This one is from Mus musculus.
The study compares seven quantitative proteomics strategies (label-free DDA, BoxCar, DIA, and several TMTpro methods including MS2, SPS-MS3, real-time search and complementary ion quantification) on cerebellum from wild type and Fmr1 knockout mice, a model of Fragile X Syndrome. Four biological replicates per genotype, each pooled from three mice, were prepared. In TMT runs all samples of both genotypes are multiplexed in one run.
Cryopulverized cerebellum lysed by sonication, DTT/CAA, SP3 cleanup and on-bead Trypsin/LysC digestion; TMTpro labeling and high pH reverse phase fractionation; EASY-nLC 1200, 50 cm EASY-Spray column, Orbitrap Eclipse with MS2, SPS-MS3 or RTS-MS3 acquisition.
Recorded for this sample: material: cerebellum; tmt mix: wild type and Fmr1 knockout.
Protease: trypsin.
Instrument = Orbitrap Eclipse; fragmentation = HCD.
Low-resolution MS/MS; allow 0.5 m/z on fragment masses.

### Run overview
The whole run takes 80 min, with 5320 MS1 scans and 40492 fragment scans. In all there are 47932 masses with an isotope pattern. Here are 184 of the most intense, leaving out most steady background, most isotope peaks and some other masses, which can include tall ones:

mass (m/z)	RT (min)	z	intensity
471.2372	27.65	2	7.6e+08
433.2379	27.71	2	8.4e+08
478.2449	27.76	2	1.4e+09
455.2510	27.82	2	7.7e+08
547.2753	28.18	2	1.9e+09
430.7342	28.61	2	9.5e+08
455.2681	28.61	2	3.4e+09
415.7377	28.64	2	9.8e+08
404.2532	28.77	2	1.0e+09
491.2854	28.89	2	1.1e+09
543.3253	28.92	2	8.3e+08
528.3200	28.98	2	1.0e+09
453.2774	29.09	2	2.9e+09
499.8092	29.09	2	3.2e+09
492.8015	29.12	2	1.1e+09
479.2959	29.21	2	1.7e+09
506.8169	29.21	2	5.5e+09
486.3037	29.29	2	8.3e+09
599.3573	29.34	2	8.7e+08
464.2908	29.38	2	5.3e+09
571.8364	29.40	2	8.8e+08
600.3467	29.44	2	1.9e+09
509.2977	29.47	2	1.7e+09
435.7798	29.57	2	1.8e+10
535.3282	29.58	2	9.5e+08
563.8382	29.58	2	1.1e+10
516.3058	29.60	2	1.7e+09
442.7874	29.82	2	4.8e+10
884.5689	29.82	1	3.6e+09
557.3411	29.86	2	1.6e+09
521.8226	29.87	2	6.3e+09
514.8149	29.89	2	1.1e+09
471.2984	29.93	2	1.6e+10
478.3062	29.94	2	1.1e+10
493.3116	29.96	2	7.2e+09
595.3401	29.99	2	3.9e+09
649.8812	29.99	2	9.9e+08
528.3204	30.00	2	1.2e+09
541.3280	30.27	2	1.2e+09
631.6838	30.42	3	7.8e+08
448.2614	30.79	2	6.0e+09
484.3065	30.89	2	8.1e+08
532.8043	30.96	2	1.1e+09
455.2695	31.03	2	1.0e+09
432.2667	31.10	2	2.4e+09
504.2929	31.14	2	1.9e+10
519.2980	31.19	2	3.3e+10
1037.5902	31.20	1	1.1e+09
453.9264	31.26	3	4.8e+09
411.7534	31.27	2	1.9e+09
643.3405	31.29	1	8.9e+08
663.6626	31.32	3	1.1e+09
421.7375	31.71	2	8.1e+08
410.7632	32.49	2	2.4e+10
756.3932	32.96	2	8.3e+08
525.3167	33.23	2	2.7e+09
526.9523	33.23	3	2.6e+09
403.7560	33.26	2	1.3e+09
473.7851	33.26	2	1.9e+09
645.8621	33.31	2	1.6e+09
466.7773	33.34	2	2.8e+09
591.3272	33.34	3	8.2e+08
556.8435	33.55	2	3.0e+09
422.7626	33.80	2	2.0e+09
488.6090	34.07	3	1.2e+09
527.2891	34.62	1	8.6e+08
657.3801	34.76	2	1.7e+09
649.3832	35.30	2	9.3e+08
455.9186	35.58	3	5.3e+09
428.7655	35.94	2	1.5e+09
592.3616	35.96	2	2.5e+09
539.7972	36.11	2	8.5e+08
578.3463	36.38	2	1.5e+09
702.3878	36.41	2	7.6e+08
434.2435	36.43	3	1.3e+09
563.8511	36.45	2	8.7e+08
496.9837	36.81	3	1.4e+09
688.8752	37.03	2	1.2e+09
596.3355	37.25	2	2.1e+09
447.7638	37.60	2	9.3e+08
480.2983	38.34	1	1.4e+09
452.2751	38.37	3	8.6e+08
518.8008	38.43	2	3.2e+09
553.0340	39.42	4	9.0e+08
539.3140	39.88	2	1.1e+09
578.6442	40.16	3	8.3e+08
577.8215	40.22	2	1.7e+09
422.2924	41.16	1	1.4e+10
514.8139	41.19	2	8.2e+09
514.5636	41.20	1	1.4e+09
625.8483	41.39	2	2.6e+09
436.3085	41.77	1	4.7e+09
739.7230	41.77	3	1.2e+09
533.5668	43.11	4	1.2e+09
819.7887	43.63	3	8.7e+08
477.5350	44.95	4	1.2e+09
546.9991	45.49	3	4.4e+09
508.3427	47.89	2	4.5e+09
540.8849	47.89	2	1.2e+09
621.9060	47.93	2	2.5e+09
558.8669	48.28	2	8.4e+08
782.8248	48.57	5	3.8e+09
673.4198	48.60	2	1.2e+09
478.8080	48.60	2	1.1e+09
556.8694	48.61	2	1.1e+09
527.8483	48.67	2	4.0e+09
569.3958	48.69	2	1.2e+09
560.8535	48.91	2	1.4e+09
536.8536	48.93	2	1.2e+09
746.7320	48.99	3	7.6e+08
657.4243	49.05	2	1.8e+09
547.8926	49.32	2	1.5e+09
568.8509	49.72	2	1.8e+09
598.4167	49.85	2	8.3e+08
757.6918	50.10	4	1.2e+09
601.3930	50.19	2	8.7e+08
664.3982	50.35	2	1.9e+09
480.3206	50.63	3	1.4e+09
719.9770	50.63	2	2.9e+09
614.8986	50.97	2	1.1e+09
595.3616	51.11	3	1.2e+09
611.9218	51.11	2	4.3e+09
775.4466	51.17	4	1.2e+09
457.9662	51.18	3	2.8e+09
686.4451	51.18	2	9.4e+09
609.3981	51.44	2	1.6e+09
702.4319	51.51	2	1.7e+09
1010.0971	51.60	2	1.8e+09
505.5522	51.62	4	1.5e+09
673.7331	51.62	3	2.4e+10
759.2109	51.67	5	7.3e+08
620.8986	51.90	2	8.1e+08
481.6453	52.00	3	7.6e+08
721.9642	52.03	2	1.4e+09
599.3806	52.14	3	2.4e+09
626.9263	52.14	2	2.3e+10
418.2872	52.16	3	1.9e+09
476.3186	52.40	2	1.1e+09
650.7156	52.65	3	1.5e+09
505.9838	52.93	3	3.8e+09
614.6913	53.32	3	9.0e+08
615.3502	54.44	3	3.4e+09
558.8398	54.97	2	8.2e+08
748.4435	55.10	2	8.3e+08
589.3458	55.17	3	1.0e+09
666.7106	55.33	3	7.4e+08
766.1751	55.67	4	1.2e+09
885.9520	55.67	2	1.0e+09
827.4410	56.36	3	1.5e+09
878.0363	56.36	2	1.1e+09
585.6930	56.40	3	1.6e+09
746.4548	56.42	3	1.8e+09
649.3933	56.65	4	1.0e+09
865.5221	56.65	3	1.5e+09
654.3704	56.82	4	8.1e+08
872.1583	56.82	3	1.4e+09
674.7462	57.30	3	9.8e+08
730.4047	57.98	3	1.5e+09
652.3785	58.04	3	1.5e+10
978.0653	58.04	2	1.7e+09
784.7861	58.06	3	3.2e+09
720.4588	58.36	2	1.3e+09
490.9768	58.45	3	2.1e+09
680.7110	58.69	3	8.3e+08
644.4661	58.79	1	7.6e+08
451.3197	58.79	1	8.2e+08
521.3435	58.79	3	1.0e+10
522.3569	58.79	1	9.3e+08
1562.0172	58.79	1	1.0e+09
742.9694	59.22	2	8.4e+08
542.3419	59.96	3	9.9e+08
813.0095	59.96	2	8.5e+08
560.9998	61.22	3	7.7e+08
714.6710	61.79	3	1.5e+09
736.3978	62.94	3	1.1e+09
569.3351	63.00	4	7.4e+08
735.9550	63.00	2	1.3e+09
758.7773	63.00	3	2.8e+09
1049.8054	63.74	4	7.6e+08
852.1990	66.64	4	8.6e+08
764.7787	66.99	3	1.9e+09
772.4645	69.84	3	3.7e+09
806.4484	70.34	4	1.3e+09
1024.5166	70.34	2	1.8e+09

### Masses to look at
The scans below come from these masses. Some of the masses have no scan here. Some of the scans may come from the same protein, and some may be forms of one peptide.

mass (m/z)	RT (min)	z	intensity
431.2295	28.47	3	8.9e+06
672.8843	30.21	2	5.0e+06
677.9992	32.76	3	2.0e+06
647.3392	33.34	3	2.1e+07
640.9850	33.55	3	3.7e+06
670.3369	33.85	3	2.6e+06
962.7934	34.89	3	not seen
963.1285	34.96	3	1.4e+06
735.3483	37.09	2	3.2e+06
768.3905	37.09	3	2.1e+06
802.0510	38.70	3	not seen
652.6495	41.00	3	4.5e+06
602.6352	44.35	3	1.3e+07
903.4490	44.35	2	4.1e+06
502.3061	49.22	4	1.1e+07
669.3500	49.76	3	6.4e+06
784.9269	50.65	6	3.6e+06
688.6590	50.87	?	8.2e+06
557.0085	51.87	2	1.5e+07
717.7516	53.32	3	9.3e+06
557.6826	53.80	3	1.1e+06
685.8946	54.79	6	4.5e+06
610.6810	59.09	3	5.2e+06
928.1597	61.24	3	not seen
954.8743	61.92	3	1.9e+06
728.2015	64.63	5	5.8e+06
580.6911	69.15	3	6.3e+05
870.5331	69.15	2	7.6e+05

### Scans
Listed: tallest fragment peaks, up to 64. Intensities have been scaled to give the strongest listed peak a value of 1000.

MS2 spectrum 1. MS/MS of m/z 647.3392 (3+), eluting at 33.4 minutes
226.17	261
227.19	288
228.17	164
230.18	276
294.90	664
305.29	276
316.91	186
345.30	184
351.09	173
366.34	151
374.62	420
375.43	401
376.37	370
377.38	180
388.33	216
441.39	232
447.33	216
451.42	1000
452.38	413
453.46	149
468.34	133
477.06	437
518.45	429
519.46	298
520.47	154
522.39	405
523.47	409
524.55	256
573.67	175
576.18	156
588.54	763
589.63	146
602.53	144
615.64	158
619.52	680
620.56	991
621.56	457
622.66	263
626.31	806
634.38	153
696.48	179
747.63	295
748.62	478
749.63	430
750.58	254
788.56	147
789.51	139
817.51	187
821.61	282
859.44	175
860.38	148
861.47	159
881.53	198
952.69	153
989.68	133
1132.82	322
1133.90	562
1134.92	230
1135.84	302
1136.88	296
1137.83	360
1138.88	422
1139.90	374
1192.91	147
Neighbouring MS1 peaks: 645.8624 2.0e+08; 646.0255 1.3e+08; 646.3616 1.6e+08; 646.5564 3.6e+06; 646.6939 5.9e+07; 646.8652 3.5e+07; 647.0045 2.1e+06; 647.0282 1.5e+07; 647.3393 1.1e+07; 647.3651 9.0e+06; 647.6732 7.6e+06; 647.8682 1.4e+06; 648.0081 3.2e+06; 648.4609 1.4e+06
Top hit: [TMTpro]-M[Oxidation]EDGQAAESLHK[TMTpro] (high)
Fragment annotation: 451.42 (y1 +K[TMTpro]), 588.54 (y2 +H), 294.90 (y2^2), 788.56 (y4 +SL), 696.48 (b3 +[TMTpro]-M[Oxidation]ED), 881.53 (b5 +GQ), 952.69 (b6 +A), 477.06 (b6^2), 620.56 (b9^2 +AES), 589.63 (y2 isotope)

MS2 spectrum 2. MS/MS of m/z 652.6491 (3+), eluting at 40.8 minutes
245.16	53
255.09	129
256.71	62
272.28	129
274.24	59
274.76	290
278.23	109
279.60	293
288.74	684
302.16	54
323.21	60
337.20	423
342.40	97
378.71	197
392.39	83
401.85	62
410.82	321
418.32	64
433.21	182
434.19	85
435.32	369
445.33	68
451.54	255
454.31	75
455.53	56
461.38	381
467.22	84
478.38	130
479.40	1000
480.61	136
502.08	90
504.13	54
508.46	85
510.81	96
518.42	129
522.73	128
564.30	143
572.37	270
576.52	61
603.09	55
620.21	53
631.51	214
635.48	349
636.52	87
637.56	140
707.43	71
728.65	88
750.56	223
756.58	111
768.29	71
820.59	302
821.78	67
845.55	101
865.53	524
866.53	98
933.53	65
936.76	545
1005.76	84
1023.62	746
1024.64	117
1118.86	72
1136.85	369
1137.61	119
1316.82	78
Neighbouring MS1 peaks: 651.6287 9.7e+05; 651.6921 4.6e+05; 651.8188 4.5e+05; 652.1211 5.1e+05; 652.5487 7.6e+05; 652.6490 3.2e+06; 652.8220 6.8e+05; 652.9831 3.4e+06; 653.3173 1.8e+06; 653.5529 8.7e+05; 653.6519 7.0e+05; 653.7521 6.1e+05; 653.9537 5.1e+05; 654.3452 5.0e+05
Top hit: [TMTpro]-SSPPM[Oxidation]LSADDAEYPR (high)
Fragment annotation: 272.28 (y2 +PR), 435.32 (y3 +Y), 564.30 (y4 +E), 635.48 (y5 +A), 750.56 (y6 +D), 865.53 (y7 +D), 433.21 (y7^2), 1023.62 (y9 +SA), 1136.85 (y10 +L), 392.39 (b1 +[TMTpro]-S), 479.40 (b2 +S), 576.52 (b3 +P), 820.59 (b5 +PM[Oxidation]), 410.82 (b5^2), 933.53 (b6 +L), 510.81 (b7^2 +S), 418.32 (y3-NH3), 461.38 (b2-H2O), 502.08 (b7-H2O^2), 636.52 (y5 isotope), 821.78 (b5 isotope), 866.53 (y7 isotope), 1024.64 (y9 isotope)

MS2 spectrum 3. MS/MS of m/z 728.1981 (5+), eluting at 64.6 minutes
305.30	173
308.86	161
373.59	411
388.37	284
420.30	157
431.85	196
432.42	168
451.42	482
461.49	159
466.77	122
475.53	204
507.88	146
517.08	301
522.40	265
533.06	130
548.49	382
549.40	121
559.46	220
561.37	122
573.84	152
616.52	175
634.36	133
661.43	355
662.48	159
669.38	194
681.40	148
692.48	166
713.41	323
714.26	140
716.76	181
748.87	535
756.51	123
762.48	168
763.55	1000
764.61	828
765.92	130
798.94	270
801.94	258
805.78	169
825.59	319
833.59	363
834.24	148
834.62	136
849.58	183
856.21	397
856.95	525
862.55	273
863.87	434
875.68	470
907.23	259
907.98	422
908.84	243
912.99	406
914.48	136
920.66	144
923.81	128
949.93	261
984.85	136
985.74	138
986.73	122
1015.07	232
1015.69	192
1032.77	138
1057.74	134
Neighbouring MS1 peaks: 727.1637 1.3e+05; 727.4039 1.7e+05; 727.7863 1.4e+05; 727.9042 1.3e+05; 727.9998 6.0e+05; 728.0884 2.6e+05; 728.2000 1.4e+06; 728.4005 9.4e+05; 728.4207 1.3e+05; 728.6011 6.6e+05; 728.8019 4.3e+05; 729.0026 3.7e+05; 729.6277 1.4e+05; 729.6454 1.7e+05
Top hit: [TMTpro]-DLTEVSTLK[TMTpro]DLFGLASSEHDLSM[Oxidation]AK[TMTpro] at M+1 (high)
Fragment annotation: 451.42 (y1 +K[TMTpro]), 522.40 (y2 +A), 756.51 (y4 +SM[Oxidation]), 561.37 (y7^2 +HDL), 833.59 (y13^2), 907.23 (y14^2 +F), 825.59 (y17^3 +K[TMTpro]DL), 420.30 (b1 +[TMTpro]-D), 763.55 (b4 +LTE), 862.55 (b5 +V), 856.21 (b10^2), 669.38 (y3 or y9^2)

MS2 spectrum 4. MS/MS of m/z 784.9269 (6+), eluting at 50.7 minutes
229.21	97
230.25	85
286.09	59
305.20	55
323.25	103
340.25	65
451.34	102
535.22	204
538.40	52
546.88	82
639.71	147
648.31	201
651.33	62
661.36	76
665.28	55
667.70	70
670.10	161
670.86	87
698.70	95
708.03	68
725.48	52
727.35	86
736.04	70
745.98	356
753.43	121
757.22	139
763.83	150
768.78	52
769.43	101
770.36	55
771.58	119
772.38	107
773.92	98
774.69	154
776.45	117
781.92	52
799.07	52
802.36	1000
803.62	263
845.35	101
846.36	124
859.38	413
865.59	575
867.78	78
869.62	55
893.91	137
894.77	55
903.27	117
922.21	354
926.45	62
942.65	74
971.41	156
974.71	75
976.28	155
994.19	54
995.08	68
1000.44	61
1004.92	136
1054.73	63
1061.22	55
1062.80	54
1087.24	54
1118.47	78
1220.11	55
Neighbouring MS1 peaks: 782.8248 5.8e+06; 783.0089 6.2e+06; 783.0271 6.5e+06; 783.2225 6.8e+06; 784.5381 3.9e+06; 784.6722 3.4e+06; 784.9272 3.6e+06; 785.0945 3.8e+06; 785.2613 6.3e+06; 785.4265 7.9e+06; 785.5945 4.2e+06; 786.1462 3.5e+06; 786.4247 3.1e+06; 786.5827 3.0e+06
Top hit: no confident match

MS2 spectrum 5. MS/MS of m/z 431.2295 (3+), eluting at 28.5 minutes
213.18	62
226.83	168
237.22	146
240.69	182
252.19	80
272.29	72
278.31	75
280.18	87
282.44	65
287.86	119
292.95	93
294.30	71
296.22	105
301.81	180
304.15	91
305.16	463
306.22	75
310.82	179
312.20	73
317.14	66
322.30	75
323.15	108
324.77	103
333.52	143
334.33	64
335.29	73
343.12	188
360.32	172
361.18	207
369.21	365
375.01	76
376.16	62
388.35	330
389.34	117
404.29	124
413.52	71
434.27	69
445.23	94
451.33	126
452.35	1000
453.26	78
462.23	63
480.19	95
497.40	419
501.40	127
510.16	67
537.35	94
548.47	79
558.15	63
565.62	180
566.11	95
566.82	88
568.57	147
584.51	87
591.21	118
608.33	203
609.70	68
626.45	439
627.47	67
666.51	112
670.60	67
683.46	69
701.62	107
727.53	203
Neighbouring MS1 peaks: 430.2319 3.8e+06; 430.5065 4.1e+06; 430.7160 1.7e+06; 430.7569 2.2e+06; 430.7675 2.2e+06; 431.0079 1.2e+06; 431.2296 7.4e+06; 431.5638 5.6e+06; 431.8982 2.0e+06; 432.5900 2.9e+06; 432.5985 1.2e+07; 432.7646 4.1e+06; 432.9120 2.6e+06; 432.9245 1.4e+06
Top hit: [TMTpro]-M[Oxidation]LTEQGHR (high)
Fragment annotation: 312.20 (y2 +HR), 369.21 (y3 +G), 497.40 (y4 +Q), 626.45 (y5 +E), 727.53 (y6 +T), 452.35 (b1 +[TMTpro]-M[Oxidation]), 666.51 (b3 +LT), 294.30 (y2-H2O), 453.26 (b1 isotope), 627.47 (y5 isotope)

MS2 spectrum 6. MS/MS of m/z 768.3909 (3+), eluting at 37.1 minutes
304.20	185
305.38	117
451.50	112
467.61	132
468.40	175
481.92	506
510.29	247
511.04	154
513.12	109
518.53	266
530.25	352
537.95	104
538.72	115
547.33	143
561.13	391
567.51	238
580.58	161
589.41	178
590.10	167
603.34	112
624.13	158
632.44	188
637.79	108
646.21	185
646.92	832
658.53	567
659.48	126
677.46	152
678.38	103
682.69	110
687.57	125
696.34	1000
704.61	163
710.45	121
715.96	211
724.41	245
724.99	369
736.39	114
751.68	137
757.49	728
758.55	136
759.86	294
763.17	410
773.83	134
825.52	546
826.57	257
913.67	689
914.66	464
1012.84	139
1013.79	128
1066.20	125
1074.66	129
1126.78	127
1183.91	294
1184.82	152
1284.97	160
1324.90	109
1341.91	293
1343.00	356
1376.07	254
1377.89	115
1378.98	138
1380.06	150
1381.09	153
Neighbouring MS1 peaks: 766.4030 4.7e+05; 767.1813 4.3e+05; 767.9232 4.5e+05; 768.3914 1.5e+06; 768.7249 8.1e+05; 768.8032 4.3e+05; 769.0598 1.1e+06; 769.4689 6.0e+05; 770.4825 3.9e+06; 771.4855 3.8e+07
Top hit: [TMTpro]-YVEEHGTGNVGVVGAPEER (high)
Fragment annotation: 304.20 (y2 +ER), 530.25 (y4 +PE), 658.53 (y6 +GA), 757.49 (y7 +V), 913.67 (y9 +GV), 1012.84 (y10 +V), 1126.78 (y11 +N), 1183.91 (y12 +G), 1284.97 (y13 +T), 1341.91 (y14 +G), 468.40 (b1 +[TMTpro]-Y), 567.51 (b2 +V), 825.52 (b4 +EE), 481.92 (b5^2 +H), 561.13 (b7^2 +GT), 589.41 (b8^2 +G), 724.41 (b11^2 +NVG), 696.34 (b10^2 or b3), 659.48 (y6 isotope), 758.55 (y7 isotope), 826.57 (b4 isotope), 914.66 (y9 isotope), 1184.82 (y12 isotope)

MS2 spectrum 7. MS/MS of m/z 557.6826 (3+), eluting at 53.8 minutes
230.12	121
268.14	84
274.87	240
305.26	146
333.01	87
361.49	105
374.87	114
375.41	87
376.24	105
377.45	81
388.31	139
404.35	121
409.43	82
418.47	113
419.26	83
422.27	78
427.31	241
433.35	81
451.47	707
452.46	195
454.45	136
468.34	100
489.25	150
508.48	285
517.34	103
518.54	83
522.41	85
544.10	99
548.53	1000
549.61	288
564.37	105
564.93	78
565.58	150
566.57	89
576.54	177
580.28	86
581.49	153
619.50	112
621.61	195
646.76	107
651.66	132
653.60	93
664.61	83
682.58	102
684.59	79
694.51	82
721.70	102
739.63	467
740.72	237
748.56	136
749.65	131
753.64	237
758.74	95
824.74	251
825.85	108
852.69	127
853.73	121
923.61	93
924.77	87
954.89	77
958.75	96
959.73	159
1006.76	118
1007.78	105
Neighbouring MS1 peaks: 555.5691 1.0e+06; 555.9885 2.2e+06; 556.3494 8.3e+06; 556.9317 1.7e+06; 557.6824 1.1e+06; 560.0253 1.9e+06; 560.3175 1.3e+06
Top hit: [TMTpro]-AISYLATVPK[TMTpro] (high)
Fragment annotation: 451.47 (y1 +K[TMTpro]), 274.87 (y2^2 +P), 748.56 (y4 +TV), 576.54 (b3 +[TMTpro]-AIS), 739.63 (b4 +Y), 852.69 (b5 +L), 923.61 (b6 +A), 1006.76 (b7-H2O), 548.53 (y2 or a3), 452.46 (y1 isotope), 740.72 (b4 isotope)

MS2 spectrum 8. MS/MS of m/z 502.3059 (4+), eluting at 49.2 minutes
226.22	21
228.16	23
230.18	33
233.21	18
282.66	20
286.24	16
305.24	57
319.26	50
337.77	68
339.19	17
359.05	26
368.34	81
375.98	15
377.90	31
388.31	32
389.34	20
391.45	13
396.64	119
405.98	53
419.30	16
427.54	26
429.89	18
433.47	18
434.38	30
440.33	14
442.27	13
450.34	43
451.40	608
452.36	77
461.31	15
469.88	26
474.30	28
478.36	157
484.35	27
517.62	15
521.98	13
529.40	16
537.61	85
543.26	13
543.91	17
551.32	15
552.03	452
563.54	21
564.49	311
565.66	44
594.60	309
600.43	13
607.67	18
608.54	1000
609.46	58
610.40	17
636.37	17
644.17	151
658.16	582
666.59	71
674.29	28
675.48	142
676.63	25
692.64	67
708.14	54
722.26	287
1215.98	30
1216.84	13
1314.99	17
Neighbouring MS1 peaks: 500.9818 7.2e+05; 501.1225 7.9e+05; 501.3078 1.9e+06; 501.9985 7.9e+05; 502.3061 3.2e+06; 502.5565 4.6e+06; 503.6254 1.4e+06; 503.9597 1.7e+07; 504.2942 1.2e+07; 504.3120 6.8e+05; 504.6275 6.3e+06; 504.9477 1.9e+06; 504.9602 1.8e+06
Top hit: [TMTpro]-EHLRDFLVQIK[TMTpro] (high)
Fragment annotation: 451.40 (y1 +K[TMTpro]), 226.22 (y1^2), 564.49 (y2 +I), 692.64 (y3 +Q), 396.64 (y4^2 +V), 478.36 (b5^2), 552.03 (b6^2 +F), 368.34 (b6^3), 1215.98 (b7 +L), 608.54 (b7^2), 658.16 (b8^2 +V), 722.26 (b9^2 +Q), 675.48 (y3-NH3), 666.59 (b3-H2O), 452.36 (y1 isotope), 565.66 (y2 isotope), 676.63 (y3-NH3 isotope), 1216.84 (b7 isotope)

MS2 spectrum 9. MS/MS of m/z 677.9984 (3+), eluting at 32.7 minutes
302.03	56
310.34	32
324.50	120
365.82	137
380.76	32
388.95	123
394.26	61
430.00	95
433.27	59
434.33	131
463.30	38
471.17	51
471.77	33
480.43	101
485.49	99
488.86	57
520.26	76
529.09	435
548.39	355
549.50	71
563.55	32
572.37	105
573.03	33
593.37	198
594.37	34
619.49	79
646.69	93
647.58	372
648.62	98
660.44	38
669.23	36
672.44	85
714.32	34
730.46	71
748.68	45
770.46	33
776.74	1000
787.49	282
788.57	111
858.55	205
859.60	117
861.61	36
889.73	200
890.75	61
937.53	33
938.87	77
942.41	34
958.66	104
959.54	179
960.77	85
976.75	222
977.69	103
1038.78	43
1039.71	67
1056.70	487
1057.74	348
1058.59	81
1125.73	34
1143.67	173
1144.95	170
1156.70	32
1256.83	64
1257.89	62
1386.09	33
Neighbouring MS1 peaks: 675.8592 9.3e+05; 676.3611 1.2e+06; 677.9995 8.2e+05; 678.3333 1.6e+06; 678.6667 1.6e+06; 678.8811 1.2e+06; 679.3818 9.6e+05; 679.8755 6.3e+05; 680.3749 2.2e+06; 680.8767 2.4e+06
Top hit: [TMTpro]-ENVELSPTAGHC[Carbamidomethyl]NSGR (high)
Fragment annotation: 433.27 (y4), 593.37 (y5 +C[Carbamidomethyl]), 730.46 (y6 +H), 365.82 (y6^2), 787.49 (y7 +G), 858.55 (y8 +A), 430.00 (y8^2), 959.54 (y9 +T), 480.43 (y9^2), 1056.70 (y10 +P), 529.09 (y10^2), 1143.67 (y11 +S), 572.37 (y11^2), 1256.83 (y12 +L), 434.33 (b1 +[TMTpro]-E), 548.39 (b2 +N), 647.58 (b3 +V), 324.50 (b3^2), 776.74 (b4 +E), 388.95 (b4^2), 889.73 (b5 +L), 976.75 (b6 +S), 770.46 (y7-NH3), 1125.73 (y11-H2O), 563.55 (y11-H2O^2), 958.66 (b6-H2O), 1156.70 (b8-H2O), 619.49 (a3), 672.44 (precursor-H2O^3), 549.50 (b2 isotope), 594.37 (y5 isotope), 648.62 (b3 isotope), 788.57 (y7 isotope), 859.60 (y8 isotope), 890.75 (b5 isotope), 977.69 (b6 isotope), 1057.74 (y10 isotope), 1257.89 (y12 isotope)

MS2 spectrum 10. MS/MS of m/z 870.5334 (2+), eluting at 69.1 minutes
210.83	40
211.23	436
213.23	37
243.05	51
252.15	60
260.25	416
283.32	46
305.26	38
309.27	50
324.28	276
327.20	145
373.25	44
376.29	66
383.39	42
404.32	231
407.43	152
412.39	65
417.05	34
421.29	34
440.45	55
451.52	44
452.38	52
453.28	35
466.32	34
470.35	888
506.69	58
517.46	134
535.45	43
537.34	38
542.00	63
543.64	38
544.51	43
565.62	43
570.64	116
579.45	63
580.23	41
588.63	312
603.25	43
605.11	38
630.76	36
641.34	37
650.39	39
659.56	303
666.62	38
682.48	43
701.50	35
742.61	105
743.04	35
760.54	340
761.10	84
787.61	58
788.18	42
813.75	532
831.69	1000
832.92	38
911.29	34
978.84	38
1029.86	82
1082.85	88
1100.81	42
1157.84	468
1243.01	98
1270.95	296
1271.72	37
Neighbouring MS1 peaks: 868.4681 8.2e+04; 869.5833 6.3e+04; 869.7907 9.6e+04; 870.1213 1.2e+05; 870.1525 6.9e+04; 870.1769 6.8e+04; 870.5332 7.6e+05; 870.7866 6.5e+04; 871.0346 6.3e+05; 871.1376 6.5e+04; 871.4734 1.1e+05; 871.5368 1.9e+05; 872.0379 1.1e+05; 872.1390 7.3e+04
Top hit: [TMTpro]-VLAATAPTAGIPILQ (high)
Fragment annotation: 260.25 (y2 +LQ), 373.25 (y3 +I), 470.35 (y4 +P), 404.32 (b1 +[TMTpro]-V), 517.46 (b2 +L), 588.63 (b3 +A), 659.56 (b4 +A), 760.54 (b5 +T), 831.69 (b6 +A), 1029.86 (b8 +PT), 1100.81 (b9 +A), 1157.84 (b10 +G), 1270.95 (b11 +I), 452.38 (y4-H2O), 565.62 (y5-H2O), 570.64 (b3-H2O), 742.61 (b5-H2O), 813.75 (b6-H2O), 1082.85 (b9-H2O), 376.29 (a1), 1243.01 (a11)

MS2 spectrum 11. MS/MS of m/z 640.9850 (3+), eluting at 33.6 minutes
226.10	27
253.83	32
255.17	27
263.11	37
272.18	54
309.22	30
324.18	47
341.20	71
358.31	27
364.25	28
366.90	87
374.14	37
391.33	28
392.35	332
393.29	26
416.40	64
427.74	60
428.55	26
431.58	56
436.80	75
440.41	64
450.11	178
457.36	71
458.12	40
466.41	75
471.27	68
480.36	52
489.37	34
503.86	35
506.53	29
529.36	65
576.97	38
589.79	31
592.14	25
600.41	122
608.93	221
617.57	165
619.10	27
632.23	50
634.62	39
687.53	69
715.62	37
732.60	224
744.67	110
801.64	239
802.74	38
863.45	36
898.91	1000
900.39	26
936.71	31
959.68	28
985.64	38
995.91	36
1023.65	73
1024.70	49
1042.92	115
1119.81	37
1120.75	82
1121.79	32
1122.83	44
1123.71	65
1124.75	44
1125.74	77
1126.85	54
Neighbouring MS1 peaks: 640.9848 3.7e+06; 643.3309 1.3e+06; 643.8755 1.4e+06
Top hit: [TMTpro]-SPQDM[Oxidation]GSPGGSALGSPR (high)
Fragment annotation: 416.40 (y4), 600.41 (y6 +AL), 687.53 (y7 +S), 801.64 (y9 +GG), 898.91 (y10 +P), 450.11 (y10^2), 985.64 (y11 +S), 392.35 (b1 +[TMTpro]-S), 617.57 (b3 +PQ), 732.60 (b4 +D), 366.90 (b4^2), 936.71 (b6 +M[Oxidation]G), 1023.65 (b7 +S), 1120.75 (b8 +P), 608.93 (b10-H2O^2), 744.67 (y8 or b13-H2O^2), 393.29 (b1 isotope), 802.74 (y9 isotope), 1121.79 (b8 isotope)

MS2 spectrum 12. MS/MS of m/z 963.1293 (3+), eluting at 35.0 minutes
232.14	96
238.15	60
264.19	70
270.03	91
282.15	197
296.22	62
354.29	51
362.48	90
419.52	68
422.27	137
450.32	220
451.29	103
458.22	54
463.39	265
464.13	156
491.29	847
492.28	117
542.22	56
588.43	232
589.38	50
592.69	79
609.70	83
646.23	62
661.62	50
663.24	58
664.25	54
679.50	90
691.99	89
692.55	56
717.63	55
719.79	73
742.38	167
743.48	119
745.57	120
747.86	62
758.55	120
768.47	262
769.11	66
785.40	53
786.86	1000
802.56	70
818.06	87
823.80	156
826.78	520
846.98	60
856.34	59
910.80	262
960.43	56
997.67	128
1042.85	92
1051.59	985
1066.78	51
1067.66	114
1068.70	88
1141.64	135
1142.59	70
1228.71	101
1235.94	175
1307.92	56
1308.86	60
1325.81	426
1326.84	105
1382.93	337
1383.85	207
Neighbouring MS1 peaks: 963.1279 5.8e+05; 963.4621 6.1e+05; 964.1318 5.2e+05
Top hit: [TMTpro]-GEPPTPPSPAPATGPSGSSSGSSEGSSGR at M+1 (high)
Fragment annotation: 463.39 (y5), 592.69 (y6 +E), 679.50 (y7 +S), 823.80 (y9 +GS), 997.67 (y11 +SS), 1141.64 (y13 +GS), 1228.71 (y14 +S), 1325.81 (y15 +P), 1382.93 (y16 +G), 691.99 (y16^2), 742.38 (y17^2 +T), 826.78 (y19^2 +PA), 362.48 (b1 +[TMTpro]-G), 588.43 (b3 +EP), 786.86 (b5 +PT), 1235.94 (b10), 661.62 (y7-H2O), 1066.78 (y12-H2O), 1308.86 (y15-NH3), 769.11 (y18-H2O^2), 232.14 (y2 or y5^2), 910.80 (y21^2 or y10), 1067.66 (b8 or y12-NH3), 589.38 (b3 isotope), 1142.59 (y13 isotope), 1326.84 (y15 isotope), 1383.85 (y16 isotope)

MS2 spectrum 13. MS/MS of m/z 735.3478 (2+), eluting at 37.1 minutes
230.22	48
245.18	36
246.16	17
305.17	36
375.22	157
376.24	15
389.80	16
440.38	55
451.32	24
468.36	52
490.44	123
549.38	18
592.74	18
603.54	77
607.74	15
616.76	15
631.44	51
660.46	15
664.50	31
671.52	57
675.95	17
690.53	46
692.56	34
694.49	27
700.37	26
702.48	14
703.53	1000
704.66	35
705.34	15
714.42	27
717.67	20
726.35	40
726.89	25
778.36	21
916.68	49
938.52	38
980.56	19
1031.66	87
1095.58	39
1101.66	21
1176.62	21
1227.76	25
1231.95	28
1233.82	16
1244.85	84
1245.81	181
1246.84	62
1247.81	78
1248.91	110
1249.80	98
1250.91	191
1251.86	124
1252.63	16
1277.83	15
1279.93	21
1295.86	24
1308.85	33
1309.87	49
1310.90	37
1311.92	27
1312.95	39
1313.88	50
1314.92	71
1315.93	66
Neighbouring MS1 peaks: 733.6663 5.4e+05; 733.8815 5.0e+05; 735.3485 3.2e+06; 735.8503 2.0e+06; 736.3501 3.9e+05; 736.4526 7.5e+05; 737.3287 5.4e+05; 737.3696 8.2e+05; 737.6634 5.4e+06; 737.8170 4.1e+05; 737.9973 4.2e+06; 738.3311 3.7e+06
Top hit: [TMTpro]-YYM[Oxidation]SDDISR (fairly high)
Fragment annotation: 375.22 (y3 +ISR), 490.44 (y4 +D), 692.56 (y6 +SD), 468.36 (b1 +[TMTpro]-Y), 631.44 (b2 +Y), 778.36 (b3 +M[Oxidation]), 980.56 (b5 +SD), 1095.58 (b6 +D), 245.18 (y2-NH3), 440.38 (a1), 603.54 (a2), 376.24 (y3 isotope)

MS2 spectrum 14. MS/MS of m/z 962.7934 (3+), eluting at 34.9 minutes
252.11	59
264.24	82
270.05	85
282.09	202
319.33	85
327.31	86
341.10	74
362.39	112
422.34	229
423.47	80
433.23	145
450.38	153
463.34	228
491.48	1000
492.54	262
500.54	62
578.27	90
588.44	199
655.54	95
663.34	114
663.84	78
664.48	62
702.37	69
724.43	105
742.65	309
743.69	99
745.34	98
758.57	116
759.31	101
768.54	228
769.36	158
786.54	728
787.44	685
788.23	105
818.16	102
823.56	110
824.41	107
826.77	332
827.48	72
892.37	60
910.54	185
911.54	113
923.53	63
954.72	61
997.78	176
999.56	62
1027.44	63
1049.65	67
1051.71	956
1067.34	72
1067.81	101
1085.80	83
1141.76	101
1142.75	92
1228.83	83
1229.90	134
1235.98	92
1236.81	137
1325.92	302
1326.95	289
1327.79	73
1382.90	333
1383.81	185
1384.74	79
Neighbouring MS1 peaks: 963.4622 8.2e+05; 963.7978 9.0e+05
Top hit: [TMTpro]-GEPPTPPSPAPATGPSGSSSGSSEGSSGR (high)
Fragment annotation: 319.33 (y3 +SGR), 463.34 (y5 +GS), 823.56 (y9), 910.54 (y10 +S), 997.78 (y11 +S), 1141.76 (y13 +GS), 1228.83 (y14 +S), 1325.92 (y15 +P), 663.34 (y15^2), 1382.90 (y16 +G), 742.65 (y17^2 +T), 826.77 (y19^2 +PA), 362.39 (b1 +[TMTpro]-G), 491.48 (b2 +E), 588.44 (b3 +P), 786.54 (b5 +PT), 1067.81 (b8 +PPS), 1235.98 (b10 +PA), 768.54 (b5-H2O), 1049.65 (b8-H2O), 758.57 (a5), 492.54 (b2 isotope), 911.54 (y10 isotope), 1142.75 (y13 isotope), 1326.95 (y15 isotope), 1383.81 (y16 isotope)

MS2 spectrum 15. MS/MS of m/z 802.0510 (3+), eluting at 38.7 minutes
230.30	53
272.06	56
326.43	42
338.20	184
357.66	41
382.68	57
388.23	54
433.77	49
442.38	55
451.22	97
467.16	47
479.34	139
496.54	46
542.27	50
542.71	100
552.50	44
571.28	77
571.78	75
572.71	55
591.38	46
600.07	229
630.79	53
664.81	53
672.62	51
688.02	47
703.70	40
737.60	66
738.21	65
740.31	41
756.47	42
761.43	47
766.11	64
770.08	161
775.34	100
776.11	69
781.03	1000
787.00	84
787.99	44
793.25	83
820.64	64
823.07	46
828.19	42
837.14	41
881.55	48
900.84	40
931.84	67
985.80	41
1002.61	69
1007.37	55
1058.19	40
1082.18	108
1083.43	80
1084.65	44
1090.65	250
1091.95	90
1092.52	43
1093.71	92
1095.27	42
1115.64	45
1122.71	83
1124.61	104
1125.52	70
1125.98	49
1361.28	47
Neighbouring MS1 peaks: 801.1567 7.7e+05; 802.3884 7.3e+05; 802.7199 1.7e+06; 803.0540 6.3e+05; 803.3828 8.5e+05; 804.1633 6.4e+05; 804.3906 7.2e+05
Compared with scan 2, this peptide measures about 448.21 Da heavier. Shared peaks include that scan's b2 and b5. Moved by the same mass: scan 2's y5 to 1083.43 (y8 here).
Top hit: [TMTpro]-SSPPM[Oxidation]LSADDAEYPREYR (high)
Fragment annotation: 338.20 (y2 +YR), 467.16 (y3 +E), 442.38 (y6^2 +YPR), 1083.43 (y8 +AE), 542.71 (y8^2), 600.07 (y9^2 +D), 793.25 (y13^2), 479.34 (b2 +[TMTpro]-SS), 820.64 (b5 +PPM[Oxidation]), 761.43 (b12^2), 1115.64 (b17^2), 1002.61 (b7-H2O), 451.22 (a2)

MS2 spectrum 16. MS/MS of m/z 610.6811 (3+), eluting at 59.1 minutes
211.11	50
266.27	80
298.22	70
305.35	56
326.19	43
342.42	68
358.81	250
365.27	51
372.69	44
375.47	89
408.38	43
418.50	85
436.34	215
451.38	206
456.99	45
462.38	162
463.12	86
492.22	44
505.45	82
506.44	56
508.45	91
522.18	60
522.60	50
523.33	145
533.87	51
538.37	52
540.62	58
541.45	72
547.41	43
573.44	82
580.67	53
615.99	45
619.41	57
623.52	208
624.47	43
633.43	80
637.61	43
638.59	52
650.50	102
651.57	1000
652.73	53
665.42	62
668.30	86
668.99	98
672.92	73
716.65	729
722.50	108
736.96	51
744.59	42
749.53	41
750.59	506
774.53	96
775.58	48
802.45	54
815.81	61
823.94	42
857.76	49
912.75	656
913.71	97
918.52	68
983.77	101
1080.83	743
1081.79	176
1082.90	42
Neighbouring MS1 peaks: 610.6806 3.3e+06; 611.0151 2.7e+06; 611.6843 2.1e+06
Top hit: [TMTpro]-MSQVPAPVPLMSLR (high)
Fragment annotation: 375.47 (y3 +SLR), 716.65 (y6 +PLM), 358.81 (y6^2), 815.81 (y7 +V), 912.75 (y8 +P), 456.99 (y8^2), 983.77 (y9 +A), 1080.83 (y10 +P), 436.34 (b1 +[TMTpro]-M), 523.33 (b2 +S), 651.57 (b3 +Q), 750.59 (b4 +V), 508.45 (b7^2 +PAP), 505.45 (b2-H2O), 623.52 (a3), 652.73 (b3 isotope), 913.71 (y8 isotope), 1081.79 (y10 isotope)

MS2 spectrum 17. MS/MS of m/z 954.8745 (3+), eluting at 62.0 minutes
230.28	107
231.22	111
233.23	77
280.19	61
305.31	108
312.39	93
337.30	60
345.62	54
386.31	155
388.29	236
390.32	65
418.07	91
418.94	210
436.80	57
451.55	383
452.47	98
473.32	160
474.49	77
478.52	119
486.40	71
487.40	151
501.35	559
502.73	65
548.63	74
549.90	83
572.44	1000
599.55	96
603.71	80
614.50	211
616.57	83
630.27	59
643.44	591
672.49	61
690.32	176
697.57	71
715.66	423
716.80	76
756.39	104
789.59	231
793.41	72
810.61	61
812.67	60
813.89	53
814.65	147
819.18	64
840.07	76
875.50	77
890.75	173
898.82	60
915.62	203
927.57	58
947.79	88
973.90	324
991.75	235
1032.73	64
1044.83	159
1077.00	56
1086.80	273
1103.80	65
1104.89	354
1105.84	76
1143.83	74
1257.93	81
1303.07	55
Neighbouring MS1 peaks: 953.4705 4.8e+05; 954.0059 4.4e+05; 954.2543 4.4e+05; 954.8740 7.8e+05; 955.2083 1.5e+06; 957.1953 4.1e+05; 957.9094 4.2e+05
Top hit: [TMTpro]-LGQSVTTIPTVGFNVETVTYK[TMTpro] (high)
Fragment annotation: 451.55 (y1 +K[TMTpro]), 614.50 (y2 +Y), 715.66 (y3 +T), 814.65 (y4 +V), 915.62 (y5 +T), 1044.83 (y6 +E), 1143.83 (y7 +V), 572.44 (y7^2), 1257.93 (y8 +N), 603.71 (b3 +[TMTpro]-LGQ), 789.59 (b5 +SV), 890.75 (b6 +T), 991.75 (b7 +T), 1104.89 (b8 +I), 1303.07 (b10 +PT), 697.57 (y3-H2O), 898.82 (y5-NH3), 672.49 (b4-H2O), 1086.80 (b8-H2O), 390.32 (a1), 452.47 (y1 isotope), 716.80 (y3 isotope), 1105.84 (b8 isotope)

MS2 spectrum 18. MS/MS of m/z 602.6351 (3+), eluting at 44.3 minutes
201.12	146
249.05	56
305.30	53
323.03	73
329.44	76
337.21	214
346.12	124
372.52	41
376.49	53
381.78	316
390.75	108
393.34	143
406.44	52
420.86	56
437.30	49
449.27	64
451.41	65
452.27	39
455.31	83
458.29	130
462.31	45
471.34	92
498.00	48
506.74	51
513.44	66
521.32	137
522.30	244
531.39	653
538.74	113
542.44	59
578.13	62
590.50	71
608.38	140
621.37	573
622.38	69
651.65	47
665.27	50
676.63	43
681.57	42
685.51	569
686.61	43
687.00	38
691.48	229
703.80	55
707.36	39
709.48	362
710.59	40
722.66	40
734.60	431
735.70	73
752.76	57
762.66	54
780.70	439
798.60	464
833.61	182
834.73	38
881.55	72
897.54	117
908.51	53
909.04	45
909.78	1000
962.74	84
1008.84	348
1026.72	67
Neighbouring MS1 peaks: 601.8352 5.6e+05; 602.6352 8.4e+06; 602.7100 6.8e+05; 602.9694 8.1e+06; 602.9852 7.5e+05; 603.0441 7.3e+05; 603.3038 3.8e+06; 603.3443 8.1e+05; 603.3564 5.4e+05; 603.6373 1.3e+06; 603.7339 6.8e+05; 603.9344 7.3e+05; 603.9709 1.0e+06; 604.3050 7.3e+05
Top hit: [TMTpro]-TDSTAEVIYEAM[Oxidation]R (high)
Fragment annotation: 393.34 (y3 +AM[Oxidation]R), 522.30 (y4 +E), 685.51 (y5 +Y), 798.60 (y6 +I), 897.54 (y7 +V), 449.27 (y7^2), 1026.72 (y8 +E), 406.44 (b1 +[TMTpro]-T), 521.32 (b2 +D), 608.38 (b3 +S), 709.48 (b4 +T), 780.70 (b5 +A), 909.78 (b6 +E), 455.31 (b6^2), 1008.84 (b7 +V), 590.50 (b3-H2O), 691.48 (b4-H2O), 390.75 (y6-H2O^2 or b5^2), 686.61 (y5 isotope), 710.59 (b4 isotope)

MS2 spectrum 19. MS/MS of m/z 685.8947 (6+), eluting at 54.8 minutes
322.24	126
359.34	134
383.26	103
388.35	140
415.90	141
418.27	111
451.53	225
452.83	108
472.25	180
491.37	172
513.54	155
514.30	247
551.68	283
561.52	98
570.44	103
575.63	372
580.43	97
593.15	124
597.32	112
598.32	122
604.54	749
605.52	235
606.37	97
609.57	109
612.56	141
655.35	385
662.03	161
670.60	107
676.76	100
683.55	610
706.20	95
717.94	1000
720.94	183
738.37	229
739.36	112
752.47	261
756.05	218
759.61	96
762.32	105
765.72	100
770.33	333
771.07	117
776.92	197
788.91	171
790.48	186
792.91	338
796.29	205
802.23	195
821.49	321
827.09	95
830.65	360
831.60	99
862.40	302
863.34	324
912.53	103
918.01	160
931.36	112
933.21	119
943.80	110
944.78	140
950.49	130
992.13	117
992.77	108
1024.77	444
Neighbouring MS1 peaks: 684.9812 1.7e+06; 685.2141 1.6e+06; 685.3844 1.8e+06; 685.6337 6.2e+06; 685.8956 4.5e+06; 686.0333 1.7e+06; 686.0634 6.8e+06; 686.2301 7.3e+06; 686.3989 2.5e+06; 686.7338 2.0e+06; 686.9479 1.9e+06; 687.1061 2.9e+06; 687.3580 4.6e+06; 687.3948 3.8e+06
Top hit: [TMTpro]-DAIILIFANK[TMTpro]QDLPDAM[Oxidation]K[TMTpro]PHEIQEK[TMTpro] (high)
Fragment annotation: 451.53 (y1 +K[TMTpro]), 580.43 (y2 +E), 821.49 (y4 +IQ), 593.15 (y7^2 +PHE), 491.37 (b2 +[TMTpro]-DA), 604.54 (b3 +I), 830.65 (b5 +IL), 943.80 (b6 +I), 605.52 (b3 isotope), 831.60 (b5 isotope)

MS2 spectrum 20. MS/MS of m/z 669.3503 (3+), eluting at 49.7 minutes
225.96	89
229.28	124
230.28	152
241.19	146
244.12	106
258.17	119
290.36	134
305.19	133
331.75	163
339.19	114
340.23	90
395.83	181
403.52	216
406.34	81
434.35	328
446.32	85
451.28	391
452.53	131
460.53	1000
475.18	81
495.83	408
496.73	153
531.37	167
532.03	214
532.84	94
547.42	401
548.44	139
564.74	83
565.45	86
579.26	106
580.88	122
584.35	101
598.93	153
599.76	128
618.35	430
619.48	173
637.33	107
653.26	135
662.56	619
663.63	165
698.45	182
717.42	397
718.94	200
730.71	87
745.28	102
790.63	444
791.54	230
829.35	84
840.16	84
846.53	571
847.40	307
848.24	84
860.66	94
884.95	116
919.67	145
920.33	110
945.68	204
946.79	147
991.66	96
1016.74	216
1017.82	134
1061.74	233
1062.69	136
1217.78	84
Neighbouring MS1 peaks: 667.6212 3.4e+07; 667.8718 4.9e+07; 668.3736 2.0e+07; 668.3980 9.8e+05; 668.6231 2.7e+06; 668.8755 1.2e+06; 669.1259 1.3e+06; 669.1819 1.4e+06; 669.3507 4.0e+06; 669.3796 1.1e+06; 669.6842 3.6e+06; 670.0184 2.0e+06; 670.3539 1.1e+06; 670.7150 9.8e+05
Top hit: [TMTpro]-EIDQEAAVEVSQLRD (high)
Fragment annotation: 290.36 (y2 +RD), 403.52 (y3 +L), 618.35 (y5 +SQ), 717.42 (y6 +V), 846.53 (y7 +E), 945.68 (y8 +V), 1016.74 (y9 +A), 730.71 (y13^2), 434.35 (b1 +[TMTpro]-E), 547.42 (b2 +I), 662.56 (b3 +D), 790.63 (b4 +Q), 919.67 (b5 +E), 460.53 (b5^2), 1061.74 (b7 +AA), 580.88 (b8^2 +V), 406.34 (a1), 531.37 (y4 or b7^2), 548.44 (b2 isotope), 619.48 (y5 isotope), 663.63 (b3 isotope), 791.54 (b4 isotope), 847.40 (y7 isotope), 946.79 (y8 isotope), 1017.82 (y9 isotope), 1062.69 (b7 isotope)

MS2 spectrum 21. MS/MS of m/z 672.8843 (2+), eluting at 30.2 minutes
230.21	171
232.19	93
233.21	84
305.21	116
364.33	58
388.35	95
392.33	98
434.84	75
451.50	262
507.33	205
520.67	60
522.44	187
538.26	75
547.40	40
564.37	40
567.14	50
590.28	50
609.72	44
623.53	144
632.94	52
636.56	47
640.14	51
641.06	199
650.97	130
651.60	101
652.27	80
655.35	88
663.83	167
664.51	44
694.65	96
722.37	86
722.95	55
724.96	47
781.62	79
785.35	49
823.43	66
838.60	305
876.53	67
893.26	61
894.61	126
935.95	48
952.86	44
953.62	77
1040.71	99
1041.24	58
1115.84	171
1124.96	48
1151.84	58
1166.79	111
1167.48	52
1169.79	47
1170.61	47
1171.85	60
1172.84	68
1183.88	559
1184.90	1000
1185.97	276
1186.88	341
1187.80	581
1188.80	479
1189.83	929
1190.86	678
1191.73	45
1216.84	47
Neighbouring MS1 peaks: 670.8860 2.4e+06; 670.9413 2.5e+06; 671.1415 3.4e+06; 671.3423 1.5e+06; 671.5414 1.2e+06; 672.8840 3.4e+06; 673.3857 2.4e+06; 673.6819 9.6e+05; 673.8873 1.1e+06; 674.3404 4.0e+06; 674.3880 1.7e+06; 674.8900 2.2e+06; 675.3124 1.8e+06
Top hit: [TMTpro]-SDGSATAK[TMTpro] (high)
Fragment annotation: 451.50 (y1 +K[TMTpro]), 522.44 (y2 +A), 623.53 (y3 +T), 694.65 (y4 +A), 781.62 (y5 +S), 838.60 (y6 +G), 953.62 (y7 +D), 392.33 (b1 +[TMTpro]-S), 507.33 (b2 +D), 564.37 (b3 +G), 651.60 (b4 +S), 722.37 (b5 +A), 823.43 (b6 +T), 894.61 (b7 +A), 876.53 (b7-H2O), 364.33 (a1), 663.83 (precursor-H2O^2)

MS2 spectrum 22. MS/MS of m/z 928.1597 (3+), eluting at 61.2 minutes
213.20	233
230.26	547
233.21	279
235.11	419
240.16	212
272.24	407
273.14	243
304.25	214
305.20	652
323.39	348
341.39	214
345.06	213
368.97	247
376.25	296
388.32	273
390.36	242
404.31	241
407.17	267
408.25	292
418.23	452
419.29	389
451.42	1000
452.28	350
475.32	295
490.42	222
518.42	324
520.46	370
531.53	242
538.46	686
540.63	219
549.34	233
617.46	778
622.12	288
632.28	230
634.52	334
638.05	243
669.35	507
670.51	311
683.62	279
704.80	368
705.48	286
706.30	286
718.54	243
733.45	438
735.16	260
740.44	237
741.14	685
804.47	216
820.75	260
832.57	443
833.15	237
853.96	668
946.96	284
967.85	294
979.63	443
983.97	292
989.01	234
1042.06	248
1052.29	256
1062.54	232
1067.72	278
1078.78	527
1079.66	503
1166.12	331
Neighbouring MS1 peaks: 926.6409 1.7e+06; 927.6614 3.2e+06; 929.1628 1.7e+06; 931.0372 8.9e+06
Top hit: [TMTpro]-NVVSQFVSSM[Oxidation]SASADVLAMSK[TMTpro] (high)
Fragment annotation: 451.42 (y1 +K[TMTpro]), 538.46 (y2 +S), 669.35 (y3 +M), 740.44 (y4 +A), 1067.72 (y7 +DVL), 518.42 (b2 +[TMTpro]-NV), 617.46 (b3 +V), 832.57 (b5 +SQ), 979.63 (b6 +F), 1078.78 (b7 +V), 683.62 (y11-H2O^2), 735.16 (b11-H2O^2), 490.42 (a2), 452.28 (y1 isotope)

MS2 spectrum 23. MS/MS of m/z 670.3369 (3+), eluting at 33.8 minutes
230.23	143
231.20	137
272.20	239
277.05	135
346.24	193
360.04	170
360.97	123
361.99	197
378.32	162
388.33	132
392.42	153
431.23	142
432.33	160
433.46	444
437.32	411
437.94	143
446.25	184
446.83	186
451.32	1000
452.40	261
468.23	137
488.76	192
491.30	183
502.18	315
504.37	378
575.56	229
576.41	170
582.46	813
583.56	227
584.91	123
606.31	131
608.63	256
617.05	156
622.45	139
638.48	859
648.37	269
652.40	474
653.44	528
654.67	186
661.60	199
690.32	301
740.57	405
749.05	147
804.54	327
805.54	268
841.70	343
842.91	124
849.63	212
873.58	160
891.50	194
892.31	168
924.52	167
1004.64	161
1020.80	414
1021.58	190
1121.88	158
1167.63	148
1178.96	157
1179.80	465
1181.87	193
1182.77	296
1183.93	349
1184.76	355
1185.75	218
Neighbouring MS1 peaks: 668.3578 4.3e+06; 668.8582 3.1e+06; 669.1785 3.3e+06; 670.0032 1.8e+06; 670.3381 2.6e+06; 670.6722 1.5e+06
Top hit: [TMTpro]-QAADNSEM[Oxidation]TSAMK[TMTpro] at M+1 (high)
Fragment annotation: 451.32 (y1 +K[TMTpro]), 582.46 (y2 +M), 653.44 (y3 +A), 740.57 (y4 +S), 841.70 (y5 +T), 504.37 (b2 +[TMTpro]-QA), 690.32 (b4 +AD), 804.54 (b5 +N), 891.50 (b6 +S), 446.25 (b6^2), 1020.80 (b7 +E), 1167.63 (b8 +M[Oxidation]), 873.58 (b6-H2O), 437.32 (b6-H2O^2), 502.18 (b7-H2O^2), 433.46 (b1 or y1-H2O), 575.56 (b3 or b8-H2O^2), 452.40 (y1 isotope), 583.56 (y2 isotope)

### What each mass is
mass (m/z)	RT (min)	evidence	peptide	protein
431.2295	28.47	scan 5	[TMTpro]-M[Oxidation]LTEQGHR	Mmaa
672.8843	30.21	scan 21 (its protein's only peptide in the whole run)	[TMTpro]-SDGSATAK[TMTpro]	Rbbp6 (rests on one peptide)
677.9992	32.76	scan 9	[TMTpro]-ENVELSPTAGHC[Carbamidomethyl]NSGR	Nf1
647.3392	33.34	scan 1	[TMTpro]-M[Oxidation]EDGQAAESLHK[TMTpro]	Nf1
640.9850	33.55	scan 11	[TMTpro]-SPQDM[Oxidation]GSPGGSALGSPR	Srcin1
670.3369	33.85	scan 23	[TMTpro]-QAADNSEM[Oxidation]TSAMK[TMTpro] at M+1	Atrx
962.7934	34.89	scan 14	[TMTpro]-GEPPTPPSPAPATGPSGSSSGSSEGSSGR	Cic
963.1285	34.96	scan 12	[TMTpro]-GEPPTPPSPAPATGPSGSSSGSSEGSSGR at M+1	Cic
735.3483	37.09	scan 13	[TMTpro]-YYM[Oxidation]SDDISR	Atrx
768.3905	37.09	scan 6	[TMTpro]-YVEEHGTGNVGVVGAPEER	Cic
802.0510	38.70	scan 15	[TMTpro]-SSPPM[Oxidation]LSADDAEYPREYR	Srcin1
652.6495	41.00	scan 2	[TMTpro]-SSPPM[Oxidation]LSADDAEYPR	Srcin1
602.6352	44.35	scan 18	[TMTpro]-TDSTAEVIYEAM[Oxidation]R	Appl2
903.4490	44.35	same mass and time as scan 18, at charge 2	[TMTpro]-TDSTAEVIYEAM[Oxidation]R	Appl2
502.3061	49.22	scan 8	[TMTpro]-EHLRDFLVQIK[TMTpro]	Xpo1
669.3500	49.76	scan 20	[TMTpro]-EIDQEAAVEVSQLRD	Uqcrfs1
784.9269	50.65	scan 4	unassigned	-
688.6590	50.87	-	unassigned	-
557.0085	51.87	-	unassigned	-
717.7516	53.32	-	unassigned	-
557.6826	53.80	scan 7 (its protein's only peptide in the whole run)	[TMTpro]-AISYLATVPK[TMTpro]	Dnajc25 (rests on one peptide)
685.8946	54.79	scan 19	[TMTpro]-DAIILIFANK[TMTpro]QDLPDAM[Oxidation]K[TMTpro]PHEIQEK[TMTpro]	Arf6
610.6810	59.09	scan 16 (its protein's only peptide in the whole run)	[TMTpro]-MSQVPAPVPLMSLR	Srrm2 (rests on one peptide)
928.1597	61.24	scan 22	[TMTpro]-NVVSQFVSSM[Oxidation]SASADVLAMSK[TMTpro]	Uqcrfs1
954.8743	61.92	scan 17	[TMTpro]-LGQSVTTIPTVGFNVETVTYK[TMTpro]	Arf6
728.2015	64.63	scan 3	[TMTpro]-DLTEVSTLK[TMTpro]DLFGLASSEHDLSM[Oxidation]AK[TMTpro] at M+1	Appl2
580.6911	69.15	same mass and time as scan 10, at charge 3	[TMTpro]-VLAATAPTAGIPILQ	Cic
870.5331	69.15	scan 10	[TMTpro]-VLAATAPTAGIPILQ	Cic

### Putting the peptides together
- Scans 1 and 9: 2 peptides of Neurofibromin (Nf1, Q04690). These scans cover residues 801-812 and 2799-2814 of its 2841 residues.
- Scans 2, 11 and 15: 3 peptides of SRC kinase signaling inhibitor 1 (Srcin1, A0A571BDG0). These scans cover residues 12-29 and 1115-1131 of its 1225 residues.
- Scans 3 and 18: 2 peptides of DCC-interacting protein 13-beta (Appl2, Q8K3G9). These scans cover residues 122-146 and 504-516 of its 662 residues.
- Scans 6, 10, 12 and 14: 3 peptides of Protein capicua homolog (Cic, Q924A2). These scans cover residues 120-138, 1781-1795 and 2188-2216 of its 2510 residues.
- Scans 13 and 23: 2 peptides of Transcriptional regulator ATRX (Atrx, Q61687). These scans cover residues 202-210 and 377-389 of its 2476 residues.
- Scans 17 and 19: 2 peptides of ADP-ribosylation factor 6 (Arf6, P62331). These scans cover residues 35-55 and 114-138 of its 175 residues.
- Scans 20 and 22: 2 peptides of Cytochrome b-c1 complex subunit Rieske, mitochondrial (Uqcrfs1, Q9CR68). These scans cover residues 131-151 and 183-197 of its 274 residues.